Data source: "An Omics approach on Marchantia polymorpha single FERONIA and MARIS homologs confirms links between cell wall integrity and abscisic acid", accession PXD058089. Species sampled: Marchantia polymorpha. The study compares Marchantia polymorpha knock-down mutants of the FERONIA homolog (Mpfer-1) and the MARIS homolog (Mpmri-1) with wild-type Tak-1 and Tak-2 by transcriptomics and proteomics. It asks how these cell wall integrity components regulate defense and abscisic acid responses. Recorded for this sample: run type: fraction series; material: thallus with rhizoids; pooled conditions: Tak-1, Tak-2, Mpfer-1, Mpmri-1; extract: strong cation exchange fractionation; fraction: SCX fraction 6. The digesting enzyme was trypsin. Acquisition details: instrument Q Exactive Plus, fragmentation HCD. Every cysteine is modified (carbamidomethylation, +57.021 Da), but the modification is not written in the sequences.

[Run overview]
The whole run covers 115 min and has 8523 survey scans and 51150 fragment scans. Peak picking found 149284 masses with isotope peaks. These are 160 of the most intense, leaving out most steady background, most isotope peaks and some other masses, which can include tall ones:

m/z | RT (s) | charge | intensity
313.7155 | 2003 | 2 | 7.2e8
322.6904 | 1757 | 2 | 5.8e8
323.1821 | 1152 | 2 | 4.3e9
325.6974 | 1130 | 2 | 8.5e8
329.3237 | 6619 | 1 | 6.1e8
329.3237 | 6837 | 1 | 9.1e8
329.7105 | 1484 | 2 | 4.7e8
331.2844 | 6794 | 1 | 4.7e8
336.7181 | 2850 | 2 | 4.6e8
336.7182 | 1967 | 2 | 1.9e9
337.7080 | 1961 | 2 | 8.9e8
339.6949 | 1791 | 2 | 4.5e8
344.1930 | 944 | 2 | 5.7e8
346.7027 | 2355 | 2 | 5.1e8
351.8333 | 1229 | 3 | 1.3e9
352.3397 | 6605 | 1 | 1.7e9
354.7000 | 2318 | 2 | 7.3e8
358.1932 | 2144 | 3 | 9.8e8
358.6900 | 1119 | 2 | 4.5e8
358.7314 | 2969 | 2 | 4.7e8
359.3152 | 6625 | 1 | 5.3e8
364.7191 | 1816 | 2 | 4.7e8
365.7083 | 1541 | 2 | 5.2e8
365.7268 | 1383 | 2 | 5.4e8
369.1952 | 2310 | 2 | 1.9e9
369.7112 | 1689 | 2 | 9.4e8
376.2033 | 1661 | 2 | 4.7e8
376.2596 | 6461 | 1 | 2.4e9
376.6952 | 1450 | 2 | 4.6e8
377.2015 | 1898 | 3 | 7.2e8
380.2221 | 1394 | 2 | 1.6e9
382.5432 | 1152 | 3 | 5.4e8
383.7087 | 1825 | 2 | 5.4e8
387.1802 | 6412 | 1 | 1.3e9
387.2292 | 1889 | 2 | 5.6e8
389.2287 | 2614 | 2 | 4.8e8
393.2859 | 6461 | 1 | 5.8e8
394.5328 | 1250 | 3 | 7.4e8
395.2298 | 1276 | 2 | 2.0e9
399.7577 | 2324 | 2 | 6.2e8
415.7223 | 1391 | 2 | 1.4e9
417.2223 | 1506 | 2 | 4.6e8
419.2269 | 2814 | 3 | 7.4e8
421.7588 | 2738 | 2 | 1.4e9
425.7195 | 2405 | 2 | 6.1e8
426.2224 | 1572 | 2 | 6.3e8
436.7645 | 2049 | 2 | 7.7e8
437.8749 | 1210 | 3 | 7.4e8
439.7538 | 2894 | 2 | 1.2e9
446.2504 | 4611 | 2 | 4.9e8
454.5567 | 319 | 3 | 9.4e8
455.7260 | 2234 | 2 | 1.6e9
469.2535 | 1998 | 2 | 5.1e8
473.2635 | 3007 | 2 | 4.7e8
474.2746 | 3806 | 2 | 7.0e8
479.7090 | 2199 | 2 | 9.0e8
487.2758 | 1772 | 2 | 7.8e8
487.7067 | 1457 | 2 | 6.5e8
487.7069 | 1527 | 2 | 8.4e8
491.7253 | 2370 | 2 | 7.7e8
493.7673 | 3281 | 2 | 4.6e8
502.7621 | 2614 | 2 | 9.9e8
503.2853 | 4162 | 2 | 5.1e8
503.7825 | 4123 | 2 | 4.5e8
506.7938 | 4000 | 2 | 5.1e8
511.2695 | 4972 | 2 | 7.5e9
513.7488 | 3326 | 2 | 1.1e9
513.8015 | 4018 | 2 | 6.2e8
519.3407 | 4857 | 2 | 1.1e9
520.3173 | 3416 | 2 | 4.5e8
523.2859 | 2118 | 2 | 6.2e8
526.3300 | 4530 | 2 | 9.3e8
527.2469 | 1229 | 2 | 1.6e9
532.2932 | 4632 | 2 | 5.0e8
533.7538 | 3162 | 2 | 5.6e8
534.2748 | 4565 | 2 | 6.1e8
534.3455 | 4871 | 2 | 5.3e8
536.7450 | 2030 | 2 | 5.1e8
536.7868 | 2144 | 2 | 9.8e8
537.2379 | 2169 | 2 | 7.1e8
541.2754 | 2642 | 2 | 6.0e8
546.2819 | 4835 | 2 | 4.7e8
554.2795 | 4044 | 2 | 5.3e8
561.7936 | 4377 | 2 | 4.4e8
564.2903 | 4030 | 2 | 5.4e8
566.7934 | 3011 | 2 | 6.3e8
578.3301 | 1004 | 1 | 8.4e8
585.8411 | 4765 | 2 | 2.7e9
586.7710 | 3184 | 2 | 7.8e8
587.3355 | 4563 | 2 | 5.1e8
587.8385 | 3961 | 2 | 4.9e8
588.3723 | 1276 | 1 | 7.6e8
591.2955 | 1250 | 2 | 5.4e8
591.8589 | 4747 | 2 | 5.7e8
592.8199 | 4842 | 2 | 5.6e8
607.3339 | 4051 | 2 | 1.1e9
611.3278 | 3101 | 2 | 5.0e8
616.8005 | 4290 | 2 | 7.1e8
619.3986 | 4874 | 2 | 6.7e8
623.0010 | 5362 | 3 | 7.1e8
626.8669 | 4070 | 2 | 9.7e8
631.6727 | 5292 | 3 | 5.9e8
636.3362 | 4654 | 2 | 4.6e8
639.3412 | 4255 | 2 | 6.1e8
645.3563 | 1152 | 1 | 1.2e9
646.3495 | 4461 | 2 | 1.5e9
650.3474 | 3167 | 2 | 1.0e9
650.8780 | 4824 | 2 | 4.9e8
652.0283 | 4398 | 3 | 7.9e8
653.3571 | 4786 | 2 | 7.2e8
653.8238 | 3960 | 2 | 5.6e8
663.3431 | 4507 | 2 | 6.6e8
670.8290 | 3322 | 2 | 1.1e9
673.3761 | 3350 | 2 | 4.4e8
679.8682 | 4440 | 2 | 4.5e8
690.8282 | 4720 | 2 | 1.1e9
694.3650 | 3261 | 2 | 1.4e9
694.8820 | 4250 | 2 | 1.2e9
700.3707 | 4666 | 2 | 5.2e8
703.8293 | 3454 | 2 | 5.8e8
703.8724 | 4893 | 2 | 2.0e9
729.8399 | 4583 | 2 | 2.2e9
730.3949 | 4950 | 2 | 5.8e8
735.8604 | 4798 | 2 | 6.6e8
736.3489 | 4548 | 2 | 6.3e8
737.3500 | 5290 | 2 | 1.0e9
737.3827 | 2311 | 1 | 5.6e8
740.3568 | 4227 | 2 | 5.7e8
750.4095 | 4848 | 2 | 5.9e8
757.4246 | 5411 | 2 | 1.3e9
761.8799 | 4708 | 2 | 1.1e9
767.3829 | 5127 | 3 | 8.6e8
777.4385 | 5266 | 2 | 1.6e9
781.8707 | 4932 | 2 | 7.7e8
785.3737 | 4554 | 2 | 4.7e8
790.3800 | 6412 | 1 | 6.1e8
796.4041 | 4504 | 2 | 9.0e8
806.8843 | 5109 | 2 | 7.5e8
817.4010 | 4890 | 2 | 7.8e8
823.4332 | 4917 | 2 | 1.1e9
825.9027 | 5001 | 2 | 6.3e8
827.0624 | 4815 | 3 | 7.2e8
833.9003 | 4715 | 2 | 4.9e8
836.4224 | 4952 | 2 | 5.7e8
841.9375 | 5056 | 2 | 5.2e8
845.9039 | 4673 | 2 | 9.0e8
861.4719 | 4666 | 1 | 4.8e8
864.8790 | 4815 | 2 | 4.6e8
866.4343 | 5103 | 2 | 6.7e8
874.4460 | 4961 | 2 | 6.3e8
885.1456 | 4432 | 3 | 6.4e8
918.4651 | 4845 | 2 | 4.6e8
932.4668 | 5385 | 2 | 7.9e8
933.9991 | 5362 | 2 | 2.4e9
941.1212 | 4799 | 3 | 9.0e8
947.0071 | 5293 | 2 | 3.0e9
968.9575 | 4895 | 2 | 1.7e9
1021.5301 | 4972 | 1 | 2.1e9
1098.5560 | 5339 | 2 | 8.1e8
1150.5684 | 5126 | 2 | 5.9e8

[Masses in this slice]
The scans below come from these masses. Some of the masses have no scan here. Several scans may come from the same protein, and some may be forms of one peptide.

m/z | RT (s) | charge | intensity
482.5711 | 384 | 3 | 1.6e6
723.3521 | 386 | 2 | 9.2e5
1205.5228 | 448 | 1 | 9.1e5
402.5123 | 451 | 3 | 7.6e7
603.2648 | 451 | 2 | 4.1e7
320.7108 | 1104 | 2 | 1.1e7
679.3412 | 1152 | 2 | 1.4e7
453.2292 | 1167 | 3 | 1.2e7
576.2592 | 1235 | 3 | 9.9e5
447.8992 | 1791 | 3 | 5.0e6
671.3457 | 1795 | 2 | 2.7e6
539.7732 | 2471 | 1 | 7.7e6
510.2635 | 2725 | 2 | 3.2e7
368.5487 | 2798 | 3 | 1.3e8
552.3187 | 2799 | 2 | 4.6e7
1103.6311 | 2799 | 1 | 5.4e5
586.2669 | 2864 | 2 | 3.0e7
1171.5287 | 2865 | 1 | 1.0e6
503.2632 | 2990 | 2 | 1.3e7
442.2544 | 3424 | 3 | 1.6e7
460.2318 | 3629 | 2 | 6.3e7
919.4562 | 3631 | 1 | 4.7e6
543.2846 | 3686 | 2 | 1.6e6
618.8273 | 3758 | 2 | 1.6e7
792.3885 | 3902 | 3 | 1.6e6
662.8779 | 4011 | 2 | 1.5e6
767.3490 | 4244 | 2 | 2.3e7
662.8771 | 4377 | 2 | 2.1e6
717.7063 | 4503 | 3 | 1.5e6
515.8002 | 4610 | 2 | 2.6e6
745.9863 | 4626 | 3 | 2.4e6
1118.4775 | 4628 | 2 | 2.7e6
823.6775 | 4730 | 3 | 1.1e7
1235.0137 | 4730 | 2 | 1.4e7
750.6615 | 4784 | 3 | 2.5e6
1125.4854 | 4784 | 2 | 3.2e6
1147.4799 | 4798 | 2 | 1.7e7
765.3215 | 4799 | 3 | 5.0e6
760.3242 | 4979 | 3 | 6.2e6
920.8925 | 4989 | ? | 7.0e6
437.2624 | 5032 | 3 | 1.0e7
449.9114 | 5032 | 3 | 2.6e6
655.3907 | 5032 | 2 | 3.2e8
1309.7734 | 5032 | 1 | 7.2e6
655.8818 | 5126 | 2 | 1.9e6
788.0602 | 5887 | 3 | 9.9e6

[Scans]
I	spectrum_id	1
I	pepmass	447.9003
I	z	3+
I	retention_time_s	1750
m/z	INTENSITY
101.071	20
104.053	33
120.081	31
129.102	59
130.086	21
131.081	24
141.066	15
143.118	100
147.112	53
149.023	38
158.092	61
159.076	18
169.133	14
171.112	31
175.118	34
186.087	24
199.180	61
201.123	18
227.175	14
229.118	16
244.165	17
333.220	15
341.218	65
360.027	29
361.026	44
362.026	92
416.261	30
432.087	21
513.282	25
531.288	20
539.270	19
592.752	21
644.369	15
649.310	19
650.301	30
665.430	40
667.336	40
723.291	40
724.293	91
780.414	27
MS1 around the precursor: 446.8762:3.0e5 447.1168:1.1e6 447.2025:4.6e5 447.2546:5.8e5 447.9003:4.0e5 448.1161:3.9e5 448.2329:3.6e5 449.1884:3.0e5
Fragment assignments: y1 +K (147.112); y2 +P (244.165); y3 +P (341.218); y3++ (171.112); y6 +PVK (665.430); y6++ (333.220); y10++ (513.282); b2 +NA (186.087); y1-H2O (129.102); y1-NH3 (130.086); a2 (158.092); M immonium (104.053)
Assignment: NAMSGSEPVKPPK (confidence 0.99)

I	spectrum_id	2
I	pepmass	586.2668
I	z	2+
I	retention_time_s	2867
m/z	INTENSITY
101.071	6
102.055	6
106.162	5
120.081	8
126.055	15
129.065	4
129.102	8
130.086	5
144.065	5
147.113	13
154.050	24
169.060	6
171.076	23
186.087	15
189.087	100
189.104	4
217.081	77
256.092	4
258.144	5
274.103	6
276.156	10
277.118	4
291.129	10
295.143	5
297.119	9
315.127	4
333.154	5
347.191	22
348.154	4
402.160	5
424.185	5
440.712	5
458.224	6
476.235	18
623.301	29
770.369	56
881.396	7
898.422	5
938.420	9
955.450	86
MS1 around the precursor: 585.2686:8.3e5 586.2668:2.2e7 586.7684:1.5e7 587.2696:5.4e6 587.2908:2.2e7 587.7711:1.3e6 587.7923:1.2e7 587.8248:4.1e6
Fragment assignments: y1 +K (147.113); y2 +E (276.156); y3 +A (347.191); y4 +E (476.235); y5 +F (623.301); y6 +F (770.369); y7 +Q (898.422); y8 +G (955.450); b2 +SE (217.081); b3 +G (274.103); b4 +Q (402.160); y1-H2O (129.102); y1-NH3 (130.086); y2-H2O (258.144); y4-H2O (458.224); y7-NH3 (881.396); y7-H2O++ (440.712); y8-NH3 (938.420); b3-H2O (256.092); a2 (189.087); int. GQ (186.087); int. FE (277.118); int. FF (295.143); int. EGQ-H2O (297.119); int. EGQ (315.127); int. GQF (333.154); int. FEA (348.154); int. FFE (424.185); Q immonium (101.071); E immonium (102.055); F immonium (120.081)
Assignment: SEGQFFEAEK (confidence 0.99)

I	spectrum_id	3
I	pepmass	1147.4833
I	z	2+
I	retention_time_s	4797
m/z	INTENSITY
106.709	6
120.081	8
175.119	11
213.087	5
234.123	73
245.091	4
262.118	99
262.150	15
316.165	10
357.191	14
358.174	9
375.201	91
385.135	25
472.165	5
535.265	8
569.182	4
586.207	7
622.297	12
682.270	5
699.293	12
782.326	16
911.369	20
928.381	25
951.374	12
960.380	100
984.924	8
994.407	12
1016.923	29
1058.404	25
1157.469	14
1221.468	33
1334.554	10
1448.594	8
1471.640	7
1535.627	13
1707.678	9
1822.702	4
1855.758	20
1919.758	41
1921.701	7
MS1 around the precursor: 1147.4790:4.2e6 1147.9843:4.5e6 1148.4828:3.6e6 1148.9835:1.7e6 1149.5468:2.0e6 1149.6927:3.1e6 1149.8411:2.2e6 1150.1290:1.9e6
Fragment assignments: y1 +R (175.119); y2 +S (262.150); y4 +CL (535.265); y5 +S (622.297); y6 +C (782.326); y7 +E (911.369); y8 +M[Oxidation] (1058.404); y9 +Y (1221.468); y10 +L (1334.554); y11 +N (1448.594); y12 +S (1535.627); y14 +GD (1707.678); y15 +D (1822.702); y16++ +P (960.380); y17++ +L (1016.923); b2 +NF (262.118); b3 +L (375.201); y8-CH4SO (994.407); y9-CH4SO (1157.469); y16-CH4SO (1855.758); y16-CH4SO++ (928.381); y16-H2O++ (951.374); y17-CH4SO++ (984.924); b2-NH3 (245.091); b3-H2O (357.191); b3-NH3 (358.174); a2 (234.123); int. PD (213.087); int. PDGD (385.135); int. PDGDS (472.165); int. PDGDSN (586.207); F immonium (120.081)
Assignment: NFLPDGDSNLYM[Oxidation]ECSCLSR (confidence 0.99)

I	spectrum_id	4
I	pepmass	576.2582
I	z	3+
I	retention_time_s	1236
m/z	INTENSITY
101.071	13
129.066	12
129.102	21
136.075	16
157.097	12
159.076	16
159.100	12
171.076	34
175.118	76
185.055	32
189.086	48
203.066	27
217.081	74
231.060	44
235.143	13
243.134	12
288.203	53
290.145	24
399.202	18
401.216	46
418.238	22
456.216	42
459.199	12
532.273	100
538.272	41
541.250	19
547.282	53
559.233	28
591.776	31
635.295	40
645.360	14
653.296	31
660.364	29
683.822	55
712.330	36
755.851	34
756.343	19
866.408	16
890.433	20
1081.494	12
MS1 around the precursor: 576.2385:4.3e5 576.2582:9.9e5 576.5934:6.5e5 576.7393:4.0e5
Fragment assignments: y1 +R (175.118); y3 +PE (401.216); y4 +H (538.272); y5 +D (653.296); y7 +NV (866.408); y9 +SQ (1081.494); y9++ (541.250); y10++ +T (591.776); y11++ +S (635.295); y12++ +P (683.822); y13++ +G (712.330); y14++ +S (755.851); b2 +TD (217.081); a2 (189.086); int. DS-H2O (185.055); int. DS (203.066); Q immonium (101.071)
Assignment: TDSGPSTSQNVDHPER (confidence 0.99)

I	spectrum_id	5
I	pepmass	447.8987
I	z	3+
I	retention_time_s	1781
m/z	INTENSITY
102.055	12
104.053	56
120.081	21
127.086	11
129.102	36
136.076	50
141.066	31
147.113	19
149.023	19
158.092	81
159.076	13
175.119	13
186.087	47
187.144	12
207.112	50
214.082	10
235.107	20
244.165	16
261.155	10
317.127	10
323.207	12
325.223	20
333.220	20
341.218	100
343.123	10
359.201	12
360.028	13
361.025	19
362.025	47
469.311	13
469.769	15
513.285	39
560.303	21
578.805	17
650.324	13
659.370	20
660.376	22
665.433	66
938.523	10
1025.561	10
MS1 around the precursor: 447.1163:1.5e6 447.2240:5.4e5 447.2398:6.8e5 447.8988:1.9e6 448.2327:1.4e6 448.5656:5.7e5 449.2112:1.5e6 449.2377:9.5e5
Same precursor as scan 1. The peaks in common include that scan's b2, y1, y2, y3, y6, y6++ and y10++.
Fragment assignments: y1 +K (147.113); y2 +P (244.165); y3 +P (341.218); y4 +K (469.311); y6 +PV (665.433); y6++ (333.220); y9 +GSE (938.523); y9++ (469.769); y10 +S (1025.561); y10++ (513.285); y11++ +M (578.805); b2 +NA (186.087); b3 +M (317.127); y1-H2O (129.102); y3-H2O (323.207); a2 (158.092); int. PVK (325.223); E immonium (102.055); M immonium (104.053)
Assignment: NAMSGSEPVKPPK (confidence 0.99)

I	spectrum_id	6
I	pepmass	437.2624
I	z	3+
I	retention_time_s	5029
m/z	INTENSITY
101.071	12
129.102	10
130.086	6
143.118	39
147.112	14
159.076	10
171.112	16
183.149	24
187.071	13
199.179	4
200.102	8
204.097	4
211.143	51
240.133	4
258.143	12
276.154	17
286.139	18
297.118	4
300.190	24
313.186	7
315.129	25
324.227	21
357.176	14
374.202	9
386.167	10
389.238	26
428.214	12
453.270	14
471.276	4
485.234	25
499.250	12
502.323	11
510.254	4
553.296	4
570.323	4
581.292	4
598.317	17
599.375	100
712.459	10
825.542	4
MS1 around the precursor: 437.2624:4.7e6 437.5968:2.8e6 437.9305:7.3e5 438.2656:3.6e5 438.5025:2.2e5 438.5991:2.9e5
Fragment assignments: y1 +K (147.112); y2 +E (276.154); y3 +I (389.238); y4 +L (502.323); y5 +P (599.375); y5++ (300.190); y6 +L (712.459); y7 +L (825.542); b2 +AV (171.112); b3 +D (286.139); b4 +A (357.176); b5 +Q (485.234); b6 +L (598.317); y1-H2O (129.102); y1-NH3 (130.086); b6-NH3 (581.292); a2 (143.118); a3 (258.143); a6 (570.323); int. DA-CO (159.076); int. LP-CO (183.149); int. DA (187.071); int. AQ (200.102); int. LP (211.143); int. AQL (313.186); int. DAQ (315.129); int. LLP (324.227); int. DAQL (428.214); int. PLIE (453.270); Q immonium (101.071)
Assignment: AVDAQLLPLIEK (confidence 0.99)

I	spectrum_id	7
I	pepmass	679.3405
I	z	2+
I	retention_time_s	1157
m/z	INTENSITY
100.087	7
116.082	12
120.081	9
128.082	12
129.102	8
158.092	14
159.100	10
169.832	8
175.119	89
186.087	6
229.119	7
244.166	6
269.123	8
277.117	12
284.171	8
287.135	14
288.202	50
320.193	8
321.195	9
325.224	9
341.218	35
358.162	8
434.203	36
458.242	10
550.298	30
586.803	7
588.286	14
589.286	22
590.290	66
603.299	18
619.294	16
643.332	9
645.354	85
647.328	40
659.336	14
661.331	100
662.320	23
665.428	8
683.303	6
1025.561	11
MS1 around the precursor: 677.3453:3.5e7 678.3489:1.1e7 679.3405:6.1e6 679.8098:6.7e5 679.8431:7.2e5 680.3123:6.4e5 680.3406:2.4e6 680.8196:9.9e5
Against scan 1, this peptide measures about 15.99 Da heavier. Recurring here: scan 1's b2, y2, y3 and y6.
Fragment assignments: y2 +PK (244.166); y3 +P (341.218); y6 +PVK (665.428); y10 (1025.561); y11++ +M[Oxidation] (586.803); b2 +NA (186.087); y1-H2O (129.102); b3-CH4SO (269.123); a2 (158.092)
Assignment: NAM[Oxidation]SGSEPVKPPK (confidence 0.90)

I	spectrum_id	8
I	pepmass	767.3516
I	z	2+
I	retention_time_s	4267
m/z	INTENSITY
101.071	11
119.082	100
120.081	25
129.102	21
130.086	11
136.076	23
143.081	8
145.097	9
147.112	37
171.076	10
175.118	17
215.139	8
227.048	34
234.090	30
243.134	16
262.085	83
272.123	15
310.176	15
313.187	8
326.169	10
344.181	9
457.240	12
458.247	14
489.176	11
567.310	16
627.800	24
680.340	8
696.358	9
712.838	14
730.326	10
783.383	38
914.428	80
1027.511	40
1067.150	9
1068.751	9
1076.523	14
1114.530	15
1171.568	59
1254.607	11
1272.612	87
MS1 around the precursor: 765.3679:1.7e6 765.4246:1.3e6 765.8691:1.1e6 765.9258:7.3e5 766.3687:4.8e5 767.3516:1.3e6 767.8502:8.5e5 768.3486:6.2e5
Fragment assignments: y1 +K (147.112); y5 (567.310); y6 +E (696.358); y7 +S (783.383); y9 +ML (1027.511); y10 +S (1114.530); y11 +G (1171.568); y12 +T (1272.612); b2 +TC (262.085); y1-H2O (129.102); y1-NH3 (130.086); y12-H2O (1254.607); y12-H2O++ (627.800); b5-H2O (489.176); a2 (234.090); F immonium (120.081)
Assignment: TCTGSMLSESFSVK (confidence 0.95)

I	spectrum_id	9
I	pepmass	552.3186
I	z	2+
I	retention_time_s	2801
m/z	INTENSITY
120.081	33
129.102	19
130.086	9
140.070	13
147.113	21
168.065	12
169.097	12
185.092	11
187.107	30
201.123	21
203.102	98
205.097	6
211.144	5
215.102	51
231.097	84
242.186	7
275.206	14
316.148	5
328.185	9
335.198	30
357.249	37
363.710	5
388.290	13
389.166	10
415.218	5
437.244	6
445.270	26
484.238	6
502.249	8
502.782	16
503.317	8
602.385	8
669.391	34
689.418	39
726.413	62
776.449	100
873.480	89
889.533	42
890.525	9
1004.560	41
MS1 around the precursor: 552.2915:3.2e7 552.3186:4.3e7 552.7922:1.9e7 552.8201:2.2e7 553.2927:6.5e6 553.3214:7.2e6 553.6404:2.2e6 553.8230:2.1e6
Fragment assignments: y1 +K (147.113); y2 +K (275.206); y3 +L (388.290); y4 +D (503.317); y5 +V (602.385); y6 +S (689.418); y7 +S (776.449); y8 +I (889.533); y8++ (445.270); y9 +D (1004.560); y9++ (502.782); b2 +VD (215.102); b3 +I (328.185); b4 +S (415.218); b5 +S (502.249); y1-H2O (129.102); y1-NH3 (130.086); b5-H2O (484.238); a2 (187.107); int. IS (201.123); int. LK (242.186); int. DIS (316.148); int. SSVD (389.166)
Assignment: VDISSVDLKK (confidence 0.99)

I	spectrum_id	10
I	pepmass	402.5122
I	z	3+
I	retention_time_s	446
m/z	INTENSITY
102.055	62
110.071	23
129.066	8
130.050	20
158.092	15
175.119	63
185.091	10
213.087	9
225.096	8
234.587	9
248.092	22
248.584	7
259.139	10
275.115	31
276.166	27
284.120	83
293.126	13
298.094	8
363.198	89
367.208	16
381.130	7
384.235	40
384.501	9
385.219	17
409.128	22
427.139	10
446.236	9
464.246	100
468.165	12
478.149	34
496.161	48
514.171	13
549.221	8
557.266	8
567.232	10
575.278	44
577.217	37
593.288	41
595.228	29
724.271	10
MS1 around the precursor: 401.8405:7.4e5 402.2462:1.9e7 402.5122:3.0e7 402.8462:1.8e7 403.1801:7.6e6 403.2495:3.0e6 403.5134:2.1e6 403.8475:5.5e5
Fragment assignments: y1 +R (175.119); y2 +T (276.166); y3 +S (363.198); y4 +T (464.246); y5 +E (593.288); b3 +ECH (427.139); b4 +S (514.171); y1-NH3 (158.092); y2-NH3 (259.139); y4-H2O (446.236); y5-H2O (575.278); b3-H2O (409.128); b4-H2O (496.161); b4-H2O++ (248.584); b5-H2O (595.228); b6-H2O (724.271); a1 (102.055); int. HS (225.096); int. CH (298.094); H immonium (110.071)
Assignment: ECHSVETSTR (confidence 0.99)

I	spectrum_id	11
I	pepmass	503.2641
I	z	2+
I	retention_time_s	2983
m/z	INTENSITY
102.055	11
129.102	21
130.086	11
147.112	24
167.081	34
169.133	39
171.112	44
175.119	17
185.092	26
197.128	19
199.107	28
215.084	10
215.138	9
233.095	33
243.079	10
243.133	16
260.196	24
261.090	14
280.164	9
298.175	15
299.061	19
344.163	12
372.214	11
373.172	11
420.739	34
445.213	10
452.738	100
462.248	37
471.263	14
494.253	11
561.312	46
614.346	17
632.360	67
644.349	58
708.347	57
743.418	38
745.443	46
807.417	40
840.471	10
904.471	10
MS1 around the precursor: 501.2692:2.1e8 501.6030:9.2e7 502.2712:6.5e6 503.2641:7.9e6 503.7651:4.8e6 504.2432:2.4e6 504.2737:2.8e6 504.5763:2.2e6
Fragment assignments: y1 +R (175.119); y3 +WT (462.248); y4 +V (561.312); y5 +M[Oxidation] (708.347); y6 +V (807.417); y7 +P (904.471); y7++ (452.738); b2 +TP (199.107); b3 +V (298.175); b4 +M[Oxidation] (445.213); y5-CH4SO (644.349); y6-CH4SO (743.418); y7-CH4SO (840.471); y7-CH4SO++ (420.739); b3-H2O (280.164); a2 (171.112); precursor-CH4SO++ (471.263); precursor-H2O++ (494.253); int. PV-CO (169.133); int. PV (197.128); int. PVM[Oxidation] (344.163)
Assignment: TPVM[Oxidation]VWTR (confidence 0.99)

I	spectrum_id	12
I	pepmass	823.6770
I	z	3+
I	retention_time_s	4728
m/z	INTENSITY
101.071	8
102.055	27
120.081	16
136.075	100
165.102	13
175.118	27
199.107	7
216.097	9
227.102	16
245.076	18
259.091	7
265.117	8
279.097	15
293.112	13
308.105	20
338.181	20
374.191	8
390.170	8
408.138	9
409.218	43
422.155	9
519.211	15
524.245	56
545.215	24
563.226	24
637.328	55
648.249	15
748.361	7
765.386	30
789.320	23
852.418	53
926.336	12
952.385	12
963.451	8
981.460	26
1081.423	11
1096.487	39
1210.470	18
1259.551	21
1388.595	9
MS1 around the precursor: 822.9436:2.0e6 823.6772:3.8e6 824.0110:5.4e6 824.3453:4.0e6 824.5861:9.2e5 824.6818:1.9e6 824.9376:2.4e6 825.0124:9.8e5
Fragment assignments: y1 +R (175.118); y2 +Y (338.181); y3 +A (409.218); y4 +D (524.245); y5 +L (637.328); y6 +Q (765.386); y7 +S (852.418); y8 +E (981.460); y9 +D (1096.487); y10 +Y (1259.551); y11 +E (1388.595); b2 +FC (308.105); b5 +GPT (563.226); b7 +PE (789.320); b8 +Y (952.385); b9 +E (1081.423); b10 +E (1210.470); y6-NH3 (748.361); y6-H2O++ (374.191); y8-H2O (963.451); b5-H2O (545.215); int. PT (199.107); int. SQ (216.097); int. PE (227.102); int. DE (245.076); int. EE (259.091); int. EY-CO (265.117); int. YD (279.097); int. EY (293.112); int. EYD (408.138); int. EYE (422.155); int. PEYEE (648.249); Q immonium (101.071); E immonium (102.055); F immonium (120.081); Y immonium (136.075)
Assignment: FCGPTPEYEEYDESQLDAYR (confidence 0.99)

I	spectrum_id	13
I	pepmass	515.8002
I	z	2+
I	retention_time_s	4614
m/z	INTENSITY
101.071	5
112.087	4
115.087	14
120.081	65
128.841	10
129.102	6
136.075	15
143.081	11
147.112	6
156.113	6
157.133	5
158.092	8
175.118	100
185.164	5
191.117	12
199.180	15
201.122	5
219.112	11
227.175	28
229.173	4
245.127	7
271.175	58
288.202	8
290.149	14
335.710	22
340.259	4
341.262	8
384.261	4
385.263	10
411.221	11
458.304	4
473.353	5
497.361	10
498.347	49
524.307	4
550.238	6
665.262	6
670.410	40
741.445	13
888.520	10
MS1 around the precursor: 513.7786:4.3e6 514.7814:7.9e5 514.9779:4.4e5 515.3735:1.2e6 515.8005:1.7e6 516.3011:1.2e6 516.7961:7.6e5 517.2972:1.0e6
Fragment assignments: y1 +K (147.112); y6 (670.410); y6++ (335.710); y7 +A (741.445); y8 +F (888.520); b2 +AA (143.081); b3 +F (290.149); y1-H2O (129.102); a2 (115.087); int. APLE (411.221); int. PLEAI (524.307); F immonium (120.081)
Assignment: AAFAPLEAIK (confidence 0.75); alternatively anything else (confidence 0.25)

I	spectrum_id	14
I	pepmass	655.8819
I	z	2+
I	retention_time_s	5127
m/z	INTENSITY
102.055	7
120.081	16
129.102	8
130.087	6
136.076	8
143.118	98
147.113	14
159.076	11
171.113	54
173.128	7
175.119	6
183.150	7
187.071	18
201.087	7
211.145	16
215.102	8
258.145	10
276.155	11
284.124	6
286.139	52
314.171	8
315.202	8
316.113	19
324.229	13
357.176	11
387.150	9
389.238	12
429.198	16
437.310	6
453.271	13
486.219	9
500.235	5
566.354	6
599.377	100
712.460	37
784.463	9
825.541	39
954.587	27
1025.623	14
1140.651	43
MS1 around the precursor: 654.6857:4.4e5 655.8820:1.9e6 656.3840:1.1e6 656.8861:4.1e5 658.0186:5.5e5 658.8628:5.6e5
Compared with scan 6, this peptide measures about 0.98 Da heavier. Shared peaks include that scan's b3, b4, y1, y2, y3, y5, y6 and y7. Shifted by that mass: that scan's b5 to 486.219.
Fragment assignments: y1 +K (147.113); y2 +E (276.155); y3 +I (389.238); y5 +PL (599.377); y6 +L (712.460); y7 +L (825.541); y8 +Q[Deamidated] (954.587); y9 +A (1025.623); y10 +D (1140.651); b2 +AV (171.113); b3 +D (286.139); b4 +A (357.176); b5 +Q[Deamidated] (486.219); y1-H2O (129.102); y1-NH3 (130.087); a2 (143.118); a3 (258.145); int. DA-CO (159.076); int. LP-CO (183.150); int. DA (187.071); int. AQ[Deamidated] (201.087); int. LP (211.145); int. VD (215.102); int. AQ[Deamidated]L (314.171); int. DAQ[Deamidated] (316.113); int. LLP (324.229); int. DAQ[Deamidated]L (429.198); int. LLPL (437.310); int. Q[Deamidated]LLP (453.271); E immonium (102.055)
Assignment: AVDAQ[Deamidated]LLPLIEK (confidence 0.99)

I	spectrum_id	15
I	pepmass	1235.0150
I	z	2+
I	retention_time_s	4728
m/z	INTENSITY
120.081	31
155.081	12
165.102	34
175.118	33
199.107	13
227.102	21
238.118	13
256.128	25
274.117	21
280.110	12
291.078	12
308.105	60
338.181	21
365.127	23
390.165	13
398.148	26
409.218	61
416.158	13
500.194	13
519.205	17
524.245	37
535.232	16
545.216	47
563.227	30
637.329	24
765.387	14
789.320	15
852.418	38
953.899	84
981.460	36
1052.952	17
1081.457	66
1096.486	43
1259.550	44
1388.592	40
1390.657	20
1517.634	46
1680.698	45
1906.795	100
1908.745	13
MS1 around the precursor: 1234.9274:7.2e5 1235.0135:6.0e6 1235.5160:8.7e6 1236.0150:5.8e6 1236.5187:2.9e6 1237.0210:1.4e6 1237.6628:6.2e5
The same neutral mass as scan 12, at another charge and at about the same time. Shared peaks include scan 12's y4, y5, y6, y7, y8, y9, y10 and y11.
Fragment assignments: y1 +R (175.118); y2 +Y (338.181); y3 +A (409.218); y4 +D (524.245); y5 +L (637.329); y6 +Q (765.387); y7 +S (852.418); y8 +E (981.460); y9 +D (1096.486); y10 +Y (1259.550); y11 +E (1388.592); y12 +E (1517.634); y13 +Y (1680.698); y15 +PE (1906.795); y15++ (953.899); y17++ +PT (1052.952); y18++ +G (1081.457); b2 +FC (308.105); b3 +G (365.127); b5 +PT (563.227); b7 +PE (789.320); b5-H2O (545.216); a2 (280.110); a5 (535.232); int. GP (155.081); int. PT (199.107); int. PE (227.102); int. GPT-H2O (238.118); int. GPT (256.128); int. PEY (390.165); int. CGPT (416.158); int. PEYE (519.205); F immonium (120.081)
Assignment: FCGPTPEYEEYDESQLDAYR (confidence 0.99)

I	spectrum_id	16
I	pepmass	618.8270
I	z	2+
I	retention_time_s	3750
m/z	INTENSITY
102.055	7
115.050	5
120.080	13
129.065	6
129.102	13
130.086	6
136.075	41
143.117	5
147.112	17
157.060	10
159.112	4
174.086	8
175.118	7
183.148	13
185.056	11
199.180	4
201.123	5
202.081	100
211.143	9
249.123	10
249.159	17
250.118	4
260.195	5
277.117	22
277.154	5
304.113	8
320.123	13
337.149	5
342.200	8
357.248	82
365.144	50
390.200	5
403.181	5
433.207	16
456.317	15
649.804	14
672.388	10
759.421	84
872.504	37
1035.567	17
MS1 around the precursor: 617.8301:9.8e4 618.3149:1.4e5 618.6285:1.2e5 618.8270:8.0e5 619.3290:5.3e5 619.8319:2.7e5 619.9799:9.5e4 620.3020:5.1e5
Fragment assignments: y1 +K (147.112); y2 +L (260.195); y3 +P (357.248); y4 +V (456.317); y6 +SE (672.388); y7 +S (759.421); y8 +I (872.504); y9 +Y (1035.567); b2 +SN (202.081); b3 +Y (365.144); y1-H2O (129.102); y1-NH3 (130.086); b2-NH3 (185.056); a2 (174.086); a3 (337.149); int. PL-CO (183.148); int. IS (201.123); int. PL (211.143); int. YI-CO (249.159); int. YI (277.154); int. SSE (304.113); int. SSEV (403.181); E immonium (102.055); Y immonium (136.075)
Assignment: SNYISSEVPLK (confidence 0.99)

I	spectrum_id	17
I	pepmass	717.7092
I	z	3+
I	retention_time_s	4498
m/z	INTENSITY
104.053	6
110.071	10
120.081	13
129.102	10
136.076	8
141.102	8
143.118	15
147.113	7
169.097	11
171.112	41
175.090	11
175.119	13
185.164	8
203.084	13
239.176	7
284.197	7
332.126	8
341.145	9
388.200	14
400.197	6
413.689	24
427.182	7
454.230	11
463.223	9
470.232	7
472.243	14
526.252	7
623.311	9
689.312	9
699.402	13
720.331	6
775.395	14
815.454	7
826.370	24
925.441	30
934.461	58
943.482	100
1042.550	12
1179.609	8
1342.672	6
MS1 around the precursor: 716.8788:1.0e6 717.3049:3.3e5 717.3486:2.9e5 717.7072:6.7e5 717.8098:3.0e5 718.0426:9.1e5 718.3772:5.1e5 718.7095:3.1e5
Fragment assignments: y1 +R (175.119); y7 (775.395); y7++ (388.200); y9 +PA (943.482); y9++ (472.243); y10 +V (1042.550); y11 +H (1179.609); y12 +Y (1342.672); y17++ (934.461); y17+++ (623.311); b2 +VA (171.112); b3 +I (284.197); a2 (143.118); int. PA-CO (141.102); int. PA (169.097); int. VYH (400.197); int. PAEE (427.182); int. PAEEV (526.252); int. PAEEVY (689.312); H immonium (110.071); Y immonium (136.076)
Assignment: VAIPAEEVYHVPAPETSSVR (confidence 0.90)

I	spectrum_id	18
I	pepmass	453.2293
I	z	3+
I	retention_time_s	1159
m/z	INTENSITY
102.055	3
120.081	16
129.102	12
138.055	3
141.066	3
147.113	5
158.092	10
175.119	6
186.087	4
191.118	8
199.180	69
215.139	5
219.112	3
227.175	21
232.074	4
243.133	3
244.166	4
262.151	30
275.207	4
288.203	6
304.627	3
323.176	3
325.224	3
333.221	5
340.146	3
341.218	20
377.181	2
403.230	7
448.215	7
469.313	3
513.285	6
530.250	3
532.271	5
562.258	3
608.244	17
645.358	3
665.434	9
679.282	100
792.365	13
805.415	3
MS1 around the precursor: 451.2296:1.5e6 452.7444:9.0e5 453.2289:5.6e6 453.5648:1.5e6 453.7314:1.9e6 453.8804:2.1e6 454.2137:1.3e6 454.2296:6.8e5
The same neutral mass as scan 7, at another charge and at about the same time. The peaks in common include that scan's b2, y2, y3 and y6.
Fragment assignments: y1 +K (147.113); y2 +P (244.166); y3 +P (341.218); y4 +K (469.313); y6 +PV (665.434); y6++ (333.221); y10++ (513.285); b2 +NA (186.087); y1-H2O (129.102); a2 (158.092); E immonium (102.055)
Assignment: NAM[Oxidation]SGSEPVKPPK (confidence 0.99)

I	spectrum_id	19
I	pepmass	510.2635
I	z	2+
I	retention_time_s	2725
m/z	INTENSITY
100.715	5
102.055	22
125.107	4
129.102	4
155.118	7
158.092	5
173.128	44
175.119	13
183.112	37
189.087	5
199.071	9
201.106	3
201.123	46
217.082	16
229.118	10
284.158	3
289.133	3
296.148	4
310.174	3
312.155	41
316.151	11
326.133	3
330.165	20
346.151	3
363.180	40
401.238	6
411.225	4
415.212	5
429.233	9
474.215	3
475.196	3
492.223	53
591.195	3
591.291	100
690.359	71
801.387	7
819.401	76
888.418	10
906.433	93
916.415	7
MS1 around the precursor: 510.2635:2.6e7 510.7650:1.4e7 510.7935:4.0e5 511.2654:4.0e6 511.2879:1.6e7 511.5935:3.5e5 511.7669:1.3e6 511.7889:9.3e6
Fragment assignments: y1 +R (175.119); y3 +GM (363.180); y4 +E (492.223); y5 +V (591.291); y5++ (296.148); y6 +V (690.359); y7 +E (819.401); y8 +S (906.433); b2 +LS (201.123); b3 +E (330.165); b4 +V (429.233); y1-NH3 (158.092); y2-NH3 (289.133); y3-NH3 (346.151); y4-H2O (474.215); y4-NH3 (475.196); y7-H2O (801.387); y8-H2O (888.418); b2-H2O (183.112); b3-H2O (312.155); b4-H2O (411.225); a2 (173.128); a4 (401.238); int. SE-CO (189.087); int. SE-H2O (199.071); int. SE (217.082); int. EV (229.118); int. SEV (316.151); E immonium (102.055)
Assignment: LSEVVEGMR (confidence 0.99)

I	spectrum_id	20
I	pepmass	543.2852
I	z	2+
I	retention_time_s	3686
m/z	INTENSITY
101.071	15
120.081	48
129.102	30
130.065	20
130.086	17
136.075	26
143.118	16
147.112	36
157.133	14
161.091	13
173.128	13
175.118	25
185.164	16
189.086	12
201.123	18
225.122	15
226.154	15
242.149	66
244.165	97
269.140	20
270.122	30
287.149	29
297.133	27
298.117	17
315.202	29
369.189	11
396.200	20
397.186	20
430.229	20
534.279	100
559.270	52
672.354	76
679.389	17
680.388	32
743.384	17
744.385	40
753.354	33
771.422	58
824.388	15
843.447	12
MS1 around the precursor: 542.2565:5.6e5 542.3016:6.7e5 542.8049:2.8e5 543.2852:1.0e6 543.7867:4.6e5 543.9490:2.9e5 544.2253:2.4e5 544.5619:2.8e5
Fragment assignments: y1 +K (147.112); y2 +P (244.165); y3 +A (315.202); y4 +D (430.229); y5 +E (559.270); y6 +I (672.354); y7 +V (771.422); y1-H2O (129.102); y1-NH3 (130.086); y2-H2O (226.154); b2-H2O (297.133); b2-NH3 (298.117); b3-H2O (396.200); b3-NH3 (397.186); b6-H2O (753.354); b7-H2O (824.388); a1 (101.071); a2 (287.149); precursor-H2O++ (534.279)
Assignment: QWVIEDAPK (confidence 0.99)

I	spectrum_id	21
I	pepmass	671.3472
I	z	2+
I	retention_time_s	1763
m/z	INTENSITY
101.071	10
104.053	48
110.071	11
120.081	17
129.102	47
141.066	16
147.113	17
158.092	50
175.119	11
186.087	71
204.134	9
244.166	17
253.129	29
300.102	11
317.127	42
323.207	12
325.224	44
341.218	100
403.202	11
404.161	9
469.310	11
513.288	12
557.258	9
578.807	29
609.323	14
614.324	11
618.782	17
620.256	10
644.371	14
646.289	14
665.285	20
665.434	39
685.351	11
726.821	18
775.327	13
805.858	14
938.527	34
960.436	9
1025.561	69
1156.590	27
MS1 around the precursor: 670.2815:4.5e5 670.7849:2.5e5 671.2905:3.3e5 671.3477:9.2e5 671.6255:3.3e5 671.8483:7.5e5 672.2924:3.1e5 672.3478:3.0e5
Same neutral mass as scan 1, at another charge and at about the same time. Shared peaks include scan 1's b2, y1, y2, y3, y6 and y10++.
Fragment assignments: y1 +K (147.113); y2 +P (244.166); y3 +P (341.218); y4 +K (469.310); y6 +PV (665.434); y9 +GSE (938.527); y10 +S (1025.561); y10++ (513.288); y11 +M (1156.590); y11++ (578.807); y12++ +A (614.324); b2 +NA (186.087); b3 +M (317.127); b4 +S (404.161); y1-H2O (129.102); y3-H2O (323.207); b3-NH3 (300.102); a2 (158.092); int. PVK (325.224); M immonium (104.053)
Assignment: NAMSGSEPVKPPK (confidence 0.99)

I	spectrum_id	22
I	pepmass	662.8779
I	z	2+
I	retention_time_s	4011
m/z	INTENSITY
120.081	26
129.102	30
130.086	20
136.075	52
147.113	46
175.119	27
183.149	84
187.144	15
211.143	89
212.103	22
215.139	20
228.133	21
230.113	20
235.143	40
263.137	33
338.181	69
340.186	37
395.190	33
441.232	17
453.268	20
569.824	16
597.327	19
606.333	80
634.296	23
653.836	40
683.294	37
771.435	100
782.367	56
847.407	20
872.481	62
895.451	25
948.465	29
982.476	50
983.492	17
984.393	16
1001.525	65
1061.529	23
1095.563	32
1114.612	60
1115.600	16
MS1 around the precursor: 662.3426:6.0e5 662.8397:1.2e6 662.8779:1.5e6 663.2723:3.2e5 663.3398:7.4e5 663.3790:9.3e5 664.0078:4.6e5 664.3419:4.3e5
Fragment assignments: y1 +K (147.113); y8 (771.435); y9 +T (872.481); y10 +E (1001.525); y11 +L (1114.612); y12++ +P (606.333); b2 +LP (211.143); b4 +LE (453.268); y1-H2O (129.102); y1-NH3 (130.086); y12-H2O++ (597.327); a2 (183.149); int. PN (212.103); int. PLE (340.186); int. PLET (441.232)
Assignment: LPLETPNGSGVIK (confidence 0.99)
Further peaks fit a co-eluting peptide: QTLSLVETDYR (2+), giving y1 (175.119); b2 (230.113); y2 (338.181); y5 (683.294); y6 (782.367); y7 (895.451); y8 (982.476); y9 (1095.563)

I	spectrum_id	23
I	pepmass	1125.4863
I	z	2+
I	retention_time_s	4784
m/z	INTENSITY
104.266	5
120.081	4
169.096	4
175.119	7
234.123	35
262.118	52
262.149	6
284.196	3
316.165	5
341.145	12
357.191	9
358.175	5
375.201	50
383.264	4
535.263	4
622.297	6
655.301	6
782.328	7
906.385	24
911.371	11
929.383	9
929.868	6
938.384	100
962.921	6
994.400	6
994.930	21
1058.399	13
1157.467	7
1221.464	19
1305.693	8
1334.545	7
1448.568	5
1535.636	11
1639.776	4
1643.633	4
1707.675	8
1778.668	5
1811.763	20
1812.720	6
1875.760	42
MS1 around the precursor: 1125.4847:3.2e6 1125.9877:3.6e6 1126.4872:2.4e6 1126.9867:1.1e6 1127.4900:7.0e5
Fragment assignments: y1 +R (175.119); y2 +S (262.149); y4 +CL (535.263); y5 +S (622.297); y6 +C (782.328); y7 +E (911.371); y8 +M[Oxidation] (1058.399); y9 +Y (1221.464); y10 +L (1334.545); y12 +SN (1535.636); y14 +GD (1707.675); y16++ +PA (938.384); y17++ +L (994.930); b2 +NF (262.118); b3 +L (375.201); b16 (1875.760); y8-CH4SO (994.400); y9-CH4SO (1157.467); y16-CH4SO (1811.763); y16-CH4SO++ (906.385); y16-H2O++ (929.383); y16-NH3++ (929.868); y17-CH4SO++ (962.921); b3-H2O (357.191); b3-NH3 (358.175); a2 (234.123); int. PA (169.096); int. PAGD (341.145); F immonium (120.081)
Assignment: NFLPAGDSNLYM[Oxidation]ECSCLSR (confidence 0.99)

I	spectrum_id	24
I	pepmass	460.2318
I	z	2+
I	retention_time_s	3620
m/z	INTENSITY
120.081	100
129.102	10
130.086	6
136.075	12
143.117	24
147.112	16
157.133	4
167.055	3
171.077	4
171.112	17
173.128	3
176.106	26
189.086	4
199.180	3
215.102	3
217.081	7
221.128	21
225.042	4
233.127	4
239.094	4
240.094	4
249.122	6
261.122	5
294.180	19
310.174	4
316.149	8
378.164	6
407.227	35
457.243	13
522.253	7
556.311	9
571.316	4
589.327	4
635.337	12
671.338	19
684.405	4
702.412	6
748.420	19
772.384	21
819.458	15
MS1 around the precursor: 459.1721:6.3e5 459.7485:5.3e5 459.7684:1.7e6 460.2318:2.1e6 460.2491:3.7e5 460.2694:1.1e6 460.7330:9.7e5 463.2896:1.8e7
Fragment assignments: y1 +K (147.112); y2 +F (294.180); y3 +Y (457.243); y4 +V (556.311); y5 +D (671.338); y6 +T (772.384); b2 +FT (249.122); y1-H2O (129.102); y1-NH3 (130.086); a2 (221.128); int. TD-CO (189.086); int. DV (215.102); int. TD (217.081); int. TDV (316.149); int. DVY (378.164); F immonium (120.081); Y immonium (136.075)
Assignment: FTDVYFK (confidence 0.99)

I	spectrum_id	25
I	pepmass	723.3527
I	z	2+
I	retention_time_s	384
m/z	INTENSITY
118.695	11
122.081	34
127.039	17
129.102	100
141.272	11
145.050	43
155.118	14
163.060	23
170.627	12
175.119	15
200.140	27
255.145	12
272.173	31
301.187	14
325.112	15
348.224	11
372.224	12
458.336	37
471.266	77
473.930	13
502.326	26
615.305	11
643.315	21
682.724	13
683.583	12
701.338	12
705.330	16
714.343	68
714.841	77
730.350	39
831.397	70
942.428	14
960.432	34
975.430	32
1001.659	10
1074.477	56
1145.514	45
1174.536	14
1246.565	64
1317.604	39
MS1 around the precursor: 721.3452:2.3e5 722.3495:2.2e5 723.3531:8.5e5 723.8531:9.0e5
Fragment assignments: y1 +R (175.119); y2 +P (272.173); y4 +AQ (471.266); y6 +GD (643.315); y7 +S (730.350); y8 +T (831.397); y9 +E (960.432); y10 +N (1074.477); y11 +A (1145.514); y12 +T (1246.565); y13 +A (1317.604); b2 +KA (200.140); b3 +T (301.187); b4 +A (372.224); b6 +NE (615.305); b10 (975.430); b12 +AQ (1174.536); y2-NH3 (255.145); y9-H2O (942.428); precursor-H2O++ (714.343); precursor-NH3++ (714.841)
Assignment: KATANETSGDAQPR (confidence 0.99)

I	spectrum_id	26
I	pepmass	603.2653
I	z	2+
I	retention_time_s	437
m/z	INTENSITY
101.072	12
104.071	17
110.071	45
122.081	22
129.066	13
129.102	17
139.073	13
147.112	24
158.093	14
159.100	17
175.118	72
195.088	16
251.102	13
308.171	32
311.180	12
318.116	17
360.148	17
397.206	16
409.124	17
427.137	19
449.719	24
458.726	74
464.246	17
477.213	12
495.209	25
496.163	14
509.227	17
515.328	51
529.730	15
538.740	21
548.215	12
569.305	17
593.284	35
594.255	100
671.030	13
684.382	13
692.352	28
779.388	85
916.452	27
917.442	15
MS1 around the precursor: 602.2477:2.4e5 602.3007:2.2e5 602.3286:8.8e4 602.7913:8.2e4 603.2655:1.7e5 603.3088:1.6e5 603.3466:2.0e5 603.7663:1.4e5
The same neutral mass as scan 10, at another charge and at about the same time. The peaks in common include that scan's b3, y1, y4 and y5.
Fragment assignments: y1 +R (175.118); y4 +TST (464.246); y5 +E (593.284); y6 +V (692.352); y7 +S (779.388); y8 +H (916.452); y8++ (458.726); y9++ +C (538.740); b3 +ECH (427.137); y1-NH3 (158.093); y8-H2O++ (449.719); y9-H2O++ (529.730); b3-H2O (409.124); b4-H2O (496.163); precursor-H2O++ (594.255); H immonium (110.071)
Assignment: ECHSVETSTR (confidence 0.99)

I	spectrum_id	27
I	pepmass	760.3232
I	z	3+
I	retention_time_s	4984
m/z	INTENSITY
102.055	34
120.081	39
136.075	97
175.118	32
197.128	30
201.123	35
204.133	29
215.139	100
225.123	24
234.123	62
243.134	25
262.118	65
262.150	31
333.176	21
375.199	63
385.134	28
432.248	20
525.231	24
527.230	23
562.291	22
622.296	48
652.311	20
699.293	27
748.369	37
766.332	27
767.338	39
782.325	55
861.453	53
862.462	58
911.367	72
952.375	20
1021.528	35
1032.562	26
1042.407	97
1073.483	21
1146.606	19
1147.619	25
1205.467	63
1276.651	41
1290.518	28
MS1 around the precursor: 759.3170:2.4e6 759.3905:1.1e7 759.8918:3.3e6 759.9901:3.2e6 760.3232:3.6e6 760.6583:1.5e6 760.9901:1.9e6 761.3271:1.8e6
Fragment assignments: y1 +R (175.118); y2 +S (262.150); y5 +SCL (622.296); y6 +C (782.325); y7 +E (911.367); y8 +M (1042.407); y9 +Y (1205.467); y16++ (952.375); b2 +NF (262.118); b3 +L (375.199); b10 (1073.483); a2 (234.123); int. LS (201.123); int. PDGD (385.134); E immonium (102.055); F immonium (120.081); Y immonium (136.075)
Assignment: NFLPDGDSNLYMECSCLSR picked at isotope +1 (confidence 0.99)

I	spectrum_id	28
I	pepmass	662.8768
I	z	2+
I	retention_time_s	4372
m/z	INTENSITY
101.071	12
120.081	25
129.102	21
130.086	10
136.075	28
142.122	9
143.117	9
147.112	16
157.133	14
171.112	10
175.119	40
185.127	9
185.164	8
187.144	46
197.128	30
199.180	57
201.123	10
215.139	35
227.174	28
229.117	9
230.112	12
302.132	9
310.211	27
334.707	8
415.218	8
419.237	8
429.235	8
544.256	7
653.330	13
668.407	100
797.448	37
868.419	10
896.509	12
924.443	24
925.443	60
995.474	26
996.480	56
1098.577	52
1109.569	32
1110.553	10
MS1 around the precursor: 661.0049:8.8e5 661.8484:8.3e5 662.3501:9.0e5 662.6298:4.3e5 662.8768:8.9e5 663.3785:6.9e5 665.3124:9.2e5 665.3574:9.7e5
Fragment assignments: y1 +R (175.119); y6 (668.407); y6++ (334.707); y7 +E (797.448); y8 +V (896.509); y10 +SD (1098.577); b2 +LL (227.174); b4 +SD (429.235); a2 (199.180); int. SDV (302.132); int. LSDV (415.218)
Assignment: LLSDVEPPTVVR (confidence 0.90)

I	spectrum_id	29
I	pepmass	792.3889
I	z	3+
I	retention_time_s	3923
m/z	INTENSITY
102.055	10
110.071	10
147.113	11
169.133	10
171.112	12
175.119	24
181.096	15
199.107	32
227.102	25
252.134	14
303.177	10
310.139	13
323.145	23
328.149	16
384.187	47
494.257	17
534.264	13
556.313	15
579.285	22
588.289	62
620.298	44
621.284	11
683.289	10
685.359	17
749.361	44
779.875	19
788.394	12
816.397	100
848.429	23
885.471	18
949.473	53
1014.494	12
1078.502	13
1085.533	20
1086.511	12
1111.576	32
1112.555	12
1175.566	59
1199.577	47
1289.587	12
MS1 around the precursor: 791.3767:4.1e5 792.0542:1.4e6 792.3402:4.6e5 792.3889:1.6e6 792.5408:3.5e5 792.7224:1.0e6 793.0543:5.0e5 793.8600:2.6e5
Fragment assignments: none
Assignment: unknown

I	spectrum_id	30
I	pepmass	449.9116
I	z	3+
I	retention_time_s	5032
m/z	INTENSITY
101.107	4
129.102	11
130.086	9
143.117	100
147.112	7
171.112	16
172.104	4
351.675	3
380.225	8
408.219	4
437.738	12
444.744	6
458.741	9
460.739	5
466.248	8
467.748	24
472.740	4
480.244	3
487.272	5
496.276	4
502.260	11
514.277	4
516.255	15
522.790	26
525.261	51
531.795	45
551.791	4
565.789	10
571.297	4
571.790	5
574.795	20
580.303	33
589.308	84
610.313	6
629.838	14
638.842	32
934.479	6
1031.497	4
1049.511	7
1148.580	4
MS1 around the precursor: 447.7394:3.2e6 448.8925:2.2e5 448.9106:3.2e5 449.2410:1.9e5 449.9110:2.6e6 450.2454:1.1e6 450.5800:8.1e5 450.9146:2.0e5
Fragment assignments: y1 +K (147.112); y8++ (496.276); y9++ +A (531.795); y10++ +D (589.308); y11++ +V (638.842); b2 +AV (171.112); y1-H2O (129.102); y1-NH3 (130.086); y8-H2O++ (487.272); y9-H2O++ (522.790); y11-H2O++ (629.838); b6-H2O (580.303); a2 (143.117); K immonium (101.107)
Assignment: AVDAQLLPLIEK with a calcium ion in place of two protons (+37.947 Da) (unlocalised) (confidence 0.35); alternatively anything else (confidence 0.65)

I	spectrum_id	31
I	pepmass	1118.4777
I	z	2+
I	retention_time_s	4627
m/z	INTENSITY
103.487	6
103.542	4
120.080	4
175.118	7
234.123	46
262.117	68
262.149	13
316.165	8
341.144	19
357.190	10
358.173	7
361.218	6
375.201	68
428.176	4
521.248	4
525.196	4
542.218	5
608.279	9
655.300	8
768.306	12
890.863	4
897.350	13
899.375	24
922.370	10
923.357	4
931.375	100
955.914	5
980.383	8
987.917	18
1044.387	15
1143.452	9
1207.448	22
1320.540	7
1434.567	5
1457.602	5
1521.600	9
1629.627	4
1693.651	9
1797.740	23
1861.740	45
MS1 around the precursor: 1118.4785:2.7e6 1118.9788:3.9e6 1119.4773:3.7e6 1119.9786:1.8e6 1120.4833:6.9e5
Fragment assignments: y1 +R (175.118); y2 +S (262.149); y3 +V (361.218); y4 +C (521.248); y5 +S (608.279); y6 +C (768.306); y7 +E (897.350); y8 +M[Oxidation] (1044.387); y9 +Y (1207.448); y10 +L (1320.540); y11 +N (1434.567); y12 +S (1521.600); y14 +GD (1693.651); y16 +PA (1861.740); y16++ (931.375); y17++ +L (987.917); b2 +NF (262.117); b3 +L (375.201); y8-CH4SO (980.383); y9-CH4SO (1143.452); y12-CH4SO (1457.602); y16-CH4SO (1797.740); y16-CH4SO++ (899.375); y16-H2O++ (922.370); y17-CH4SO++ (955.914); b3-H2O (357.190); b3-NH3 (358.173); a2 (234.123); int. PAGD (341.144); int. PAGDS (428.176); int. PAGDSN (542.218); F immonium (120.080)
Assignment: NFLPAGDSNLYM[Oxidation]ECSCVSR (confidence 0.99)

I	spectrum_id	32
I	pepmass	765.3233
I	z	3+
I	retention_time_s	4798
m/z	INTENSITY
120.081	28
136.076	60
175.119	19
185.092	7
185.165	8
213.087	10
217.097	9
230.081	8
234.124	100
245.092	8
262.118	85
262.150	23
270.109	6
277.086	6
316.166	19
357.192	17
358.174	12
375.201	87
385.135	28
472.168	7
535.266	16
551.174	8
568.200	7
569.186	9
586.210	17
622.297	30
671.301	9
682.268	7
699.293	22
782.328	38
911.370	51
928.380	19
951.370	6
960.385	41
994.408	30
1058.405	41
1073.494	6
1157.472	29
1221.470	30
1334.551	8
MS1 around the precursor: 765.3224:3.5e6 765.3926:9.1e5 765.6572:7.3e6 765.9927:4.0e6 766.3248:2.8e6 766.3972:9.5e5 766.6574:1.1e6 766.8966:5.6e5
The same neutral mass as scan 3, in a different charge state and at about the same time. The peaks in common include scan 3's y4, y5, y6, y7, y8, y9, y10 and y16++.
Fragment assignments: y1 +R (175.119); y2 +S (262.150); y4 +CL (535.266); y5 +S (622.297); y6 +C (782.328); y7 +E (911.370); y8 +M[Oxidation] (1058.405); y9 +Y (1221.470); y10 +L (1334.551); y16++ (960.385); b2 +NF (262.118); b3 +L (375.201); b10 (1073.494); y8-CH4SO (994.408); y9-CH4SO (1157.472); y16-CH4SO++ (928.380); y16-H2O++ (951.370); b2-NH3 (245.092); b3-H2O (357.192); b3-NH3 (358.174); a2 (234.124); int. PD-CO (185.092); int. PD (213.087); int. PDG (270.109); int. M[Oxidation]E (277.086); int. PDGD (385.135); int. PDGDS (472.168); int. PDGDSN (586.210); F immonium (120.081); Y immonium (136.076)
Assignment: NFLPDGDSNLYM[Oxidation]ECSCLSR (confidence 0.99)

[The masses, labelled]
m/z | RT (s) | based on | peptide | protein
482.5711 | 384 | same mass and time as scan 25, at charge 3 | KATANETSGDAQPR | DUF4408 domain-containing protein (A0AAF6ATF8)
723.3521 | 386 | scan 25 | KATANETSGDAQPR | DUF4408 domain-containing protein (A0AAF6ATF8)
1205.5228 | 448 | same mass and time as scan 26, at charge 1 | ECHSVETSTR | Uncharacterized protein (A0AAF6B0F5)
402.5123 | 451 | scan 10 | ECHSVETSTR | Uncharacterized protein (A0AAF6B0F5)
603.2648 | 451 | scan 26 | ECHSVETSTR | Uncharacterized protein (A0AAF6B0F5)
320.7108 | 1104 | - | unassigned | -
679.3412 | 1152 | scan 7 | NAM[Oxidation]SGSEPVKPPK | Uncharacterized protein (A0AAF6B2C0)
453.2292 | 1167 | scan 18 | NAM[Oxidation]SGSEPVKPPK | Uncharacterized protein (A0AAF6B2C0)
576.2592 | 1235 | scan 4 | TDSGPSTSQNVDHPER | DUF4408 domain-containing protein (A0AAF6ATF8)
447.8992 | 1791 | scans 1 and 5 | NAMSGSEPVKPPK | Uncharacterized protein (A0AAF6B2C0)
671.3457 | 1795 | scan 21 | NAMSGSEPVKPPK | Uncharacterized protein (A0AAF6B2C0)
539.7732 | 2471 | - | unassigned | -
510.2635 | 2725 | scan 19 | LSEVVEGMR | Uncharacterized protein (A0AAF6B2C0)
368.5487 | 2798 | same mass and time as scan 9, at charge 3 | VDISSVDLKK | Large ribosomal subunit protein uL6 N-terminal domain-containing protein (A0A176WI35)
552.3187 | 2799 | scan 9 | VDISSVDLKK | Large ribosomal subunit protein uL6 N-terminal domain-containing protein (A0A176WI35)
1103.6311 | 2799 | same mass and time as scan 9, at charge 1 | VDISSVDLKK | Large ribosomal subunit protein uL6 N-terminal domain-containing protein (A0A176WI35)
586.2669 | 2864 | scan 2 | SEGQFFEAEK | Large ribosomal subunit protein uL6 N-terminal domain-containing protein (A0A176WI35)
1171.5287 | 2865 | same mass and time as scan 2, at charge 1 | SEGQFFEAEK | Large ribosomal subunit protein uL6 N-terminal domain-containing protein (A0A176WI35)
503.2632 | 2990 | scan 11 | TPVM[Oxidation]VWTR | Uncharacterized protein (A0AAF6B0F5)
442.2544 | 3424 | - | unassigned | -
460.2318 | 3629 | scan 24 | FTDVYFK | Large ribosomal subunit protein uL6 N-terminal domain-containing protein (A0A176WI35)
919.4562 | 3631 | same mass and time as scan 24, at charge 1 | FTDVYFK | Large ribosomal subunit protein uL6 N-terminal domain-containing protein (A0A176WI35)
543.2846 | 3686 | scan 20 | QWVIEDAPK | LisH domain-containing protein (A0AAF6BVZ2)
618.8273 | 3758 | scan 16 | SNYISSEVPLK | Uncharacterized protein (A0AAF6B0F5)
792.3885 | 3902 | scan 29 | unassigned | -
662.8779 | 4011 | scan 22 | LPLETPNGSGVIK | LisH domain-containing protein (A0AAF6BVZ2)
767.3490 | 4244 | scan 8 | TCTGSMLSESFSVK | Uncharacterized protein (A0AAF6B0F5)
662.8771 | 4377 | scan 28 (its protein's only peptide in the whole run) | LLSDVEPPTVVR | Uncharacterized protein (A0A176VI69) (rests on one peptide)
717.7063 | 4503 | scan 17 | VAIPAEEVYHVPAPETSSVR | DUF4408 domain-containing protein (A0AAF6ATF8)
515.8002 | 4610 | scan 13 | AAFAPLEAIK (uncertain) | LisH domain-containing protein (A0AAF6BVZ2), if the peptide is right
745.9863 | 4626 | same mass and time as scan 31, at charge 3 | NFLPAGDSNLYM[Oxidation]ECSCVSR | a variant or close relative of Uncharacterized protein (A0AAF6B0F5)
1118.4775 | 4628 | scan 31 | NFLPAGDSNLYM[Oxidation]ECSCVSR | a variant or close relative of Uncharacterized protein (A0AAF6B0F5)
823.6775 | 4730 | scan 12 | FCGPTPEYEEYDESQLDAYR | Uncharacterized protein (A0AAF6B0F5)
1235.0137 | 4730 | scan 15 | FCGPTPEYEEYDESQLDAYR | Uncharacterized protein (A0AAF6B0F5)
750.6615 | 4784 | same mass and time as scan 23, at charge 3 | NFLPAGDSNLYM[Oxidation]ECSCLSR | a variant or close relative of Uncharacterized protein (A0AAF6B0F5)
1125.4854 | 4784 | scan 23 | NFLPAGDSNLYM[Oxidation]ECSCLSR | a variant or close relative of Uncharacterized protein (A0AAF6B0F5)
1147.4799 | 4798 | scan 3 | NFLPDGDSNLYM[Oxidation]ECSCLSR | Uncharacterized protein (A0AAF6B0F5)
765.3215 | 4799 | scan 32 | NFLPDGDSNLYM[Oxidation]ECSCLSR | Uncharacterized protein (A0AAF6B0F5)
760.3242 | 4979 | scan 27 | NFLPDGDSNLYMECSCLSR picked at isotope +1 | Uncharacterized protein (A0AAF6B0F5)
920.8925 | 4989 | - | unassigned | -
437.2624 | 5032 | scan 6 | AVDAQLLPLIEK | Large ribosomal subunit protein uL6 N-terminal domain-containing protein (A0A176WI35)
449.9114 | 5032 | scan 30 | AVDAQLLPLIEK, carrying a calcium ion in place of two protons (+37.947 Da) at an undetermined site (only a guess) | Large ribosomal subunit protein uL6 N-terminal domain-containing protein (A0A176WI35), if the peptide is right
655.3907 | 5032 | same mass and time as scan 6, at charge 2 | AVDAQLLPLIEK | Large ribosomal subunit protein uL6 N-terminal domain-containing protein (A0A176WI35)
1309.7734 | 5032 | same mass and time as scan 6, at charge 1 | AVDAQLLPLIEK | Large ribosomal subunit protein uL6 N-terminal domain-containing protein (A0A176WI35)
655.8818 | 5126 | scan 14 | AVDAQ[Deamidated]LLPLIEK | Large ribosomal subunit protein uL6 N-terminal domain-containing protein (A0A176WI35)
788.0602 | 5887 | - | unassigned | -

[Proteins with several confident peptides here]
- Scans 1, 5, 7, 18, 19 and 21: 2 peptides of Uncharacterized protein (Mp_3g18840, A0AAF6B2C0). These scans cover residues 38-59 of its 65 residues.
- Scans 2, 6, 9, 14 and 24: 4 peptides of Large ribosomal subunit protein uL6 N-terminal domain-containing protein (AXG93_4421s1160, A0A176WI35). These scans cover residues 146-162, 171-180 and 197-208 of its 233 residues. Scan 30 may belong here too.
- Scans 3, 8, 10, 11, 12, 15, 16, 23, 26, 27, 31 and 32: 8 peptides of Uncharacterized protein (Mp_3g13500, A0AAF6B0F5) or of its close relatives.
- Scans 4, 17 and 25: 3 peptides of DUF4408 domain-containing protein (Mp_1g23370, A0AAF6ATF8). These scans cover residues 564-577, 754-773 and 777-792 of its 864 residues.
- Scans 20 and 22: 2 peptides of LisH domain-containing protein (Mp_7g04090, A0AAF6BVZ2). These scans cover residues 164-172 and 1375-1387 of its 2068 residues. Scan 13 may belong here too.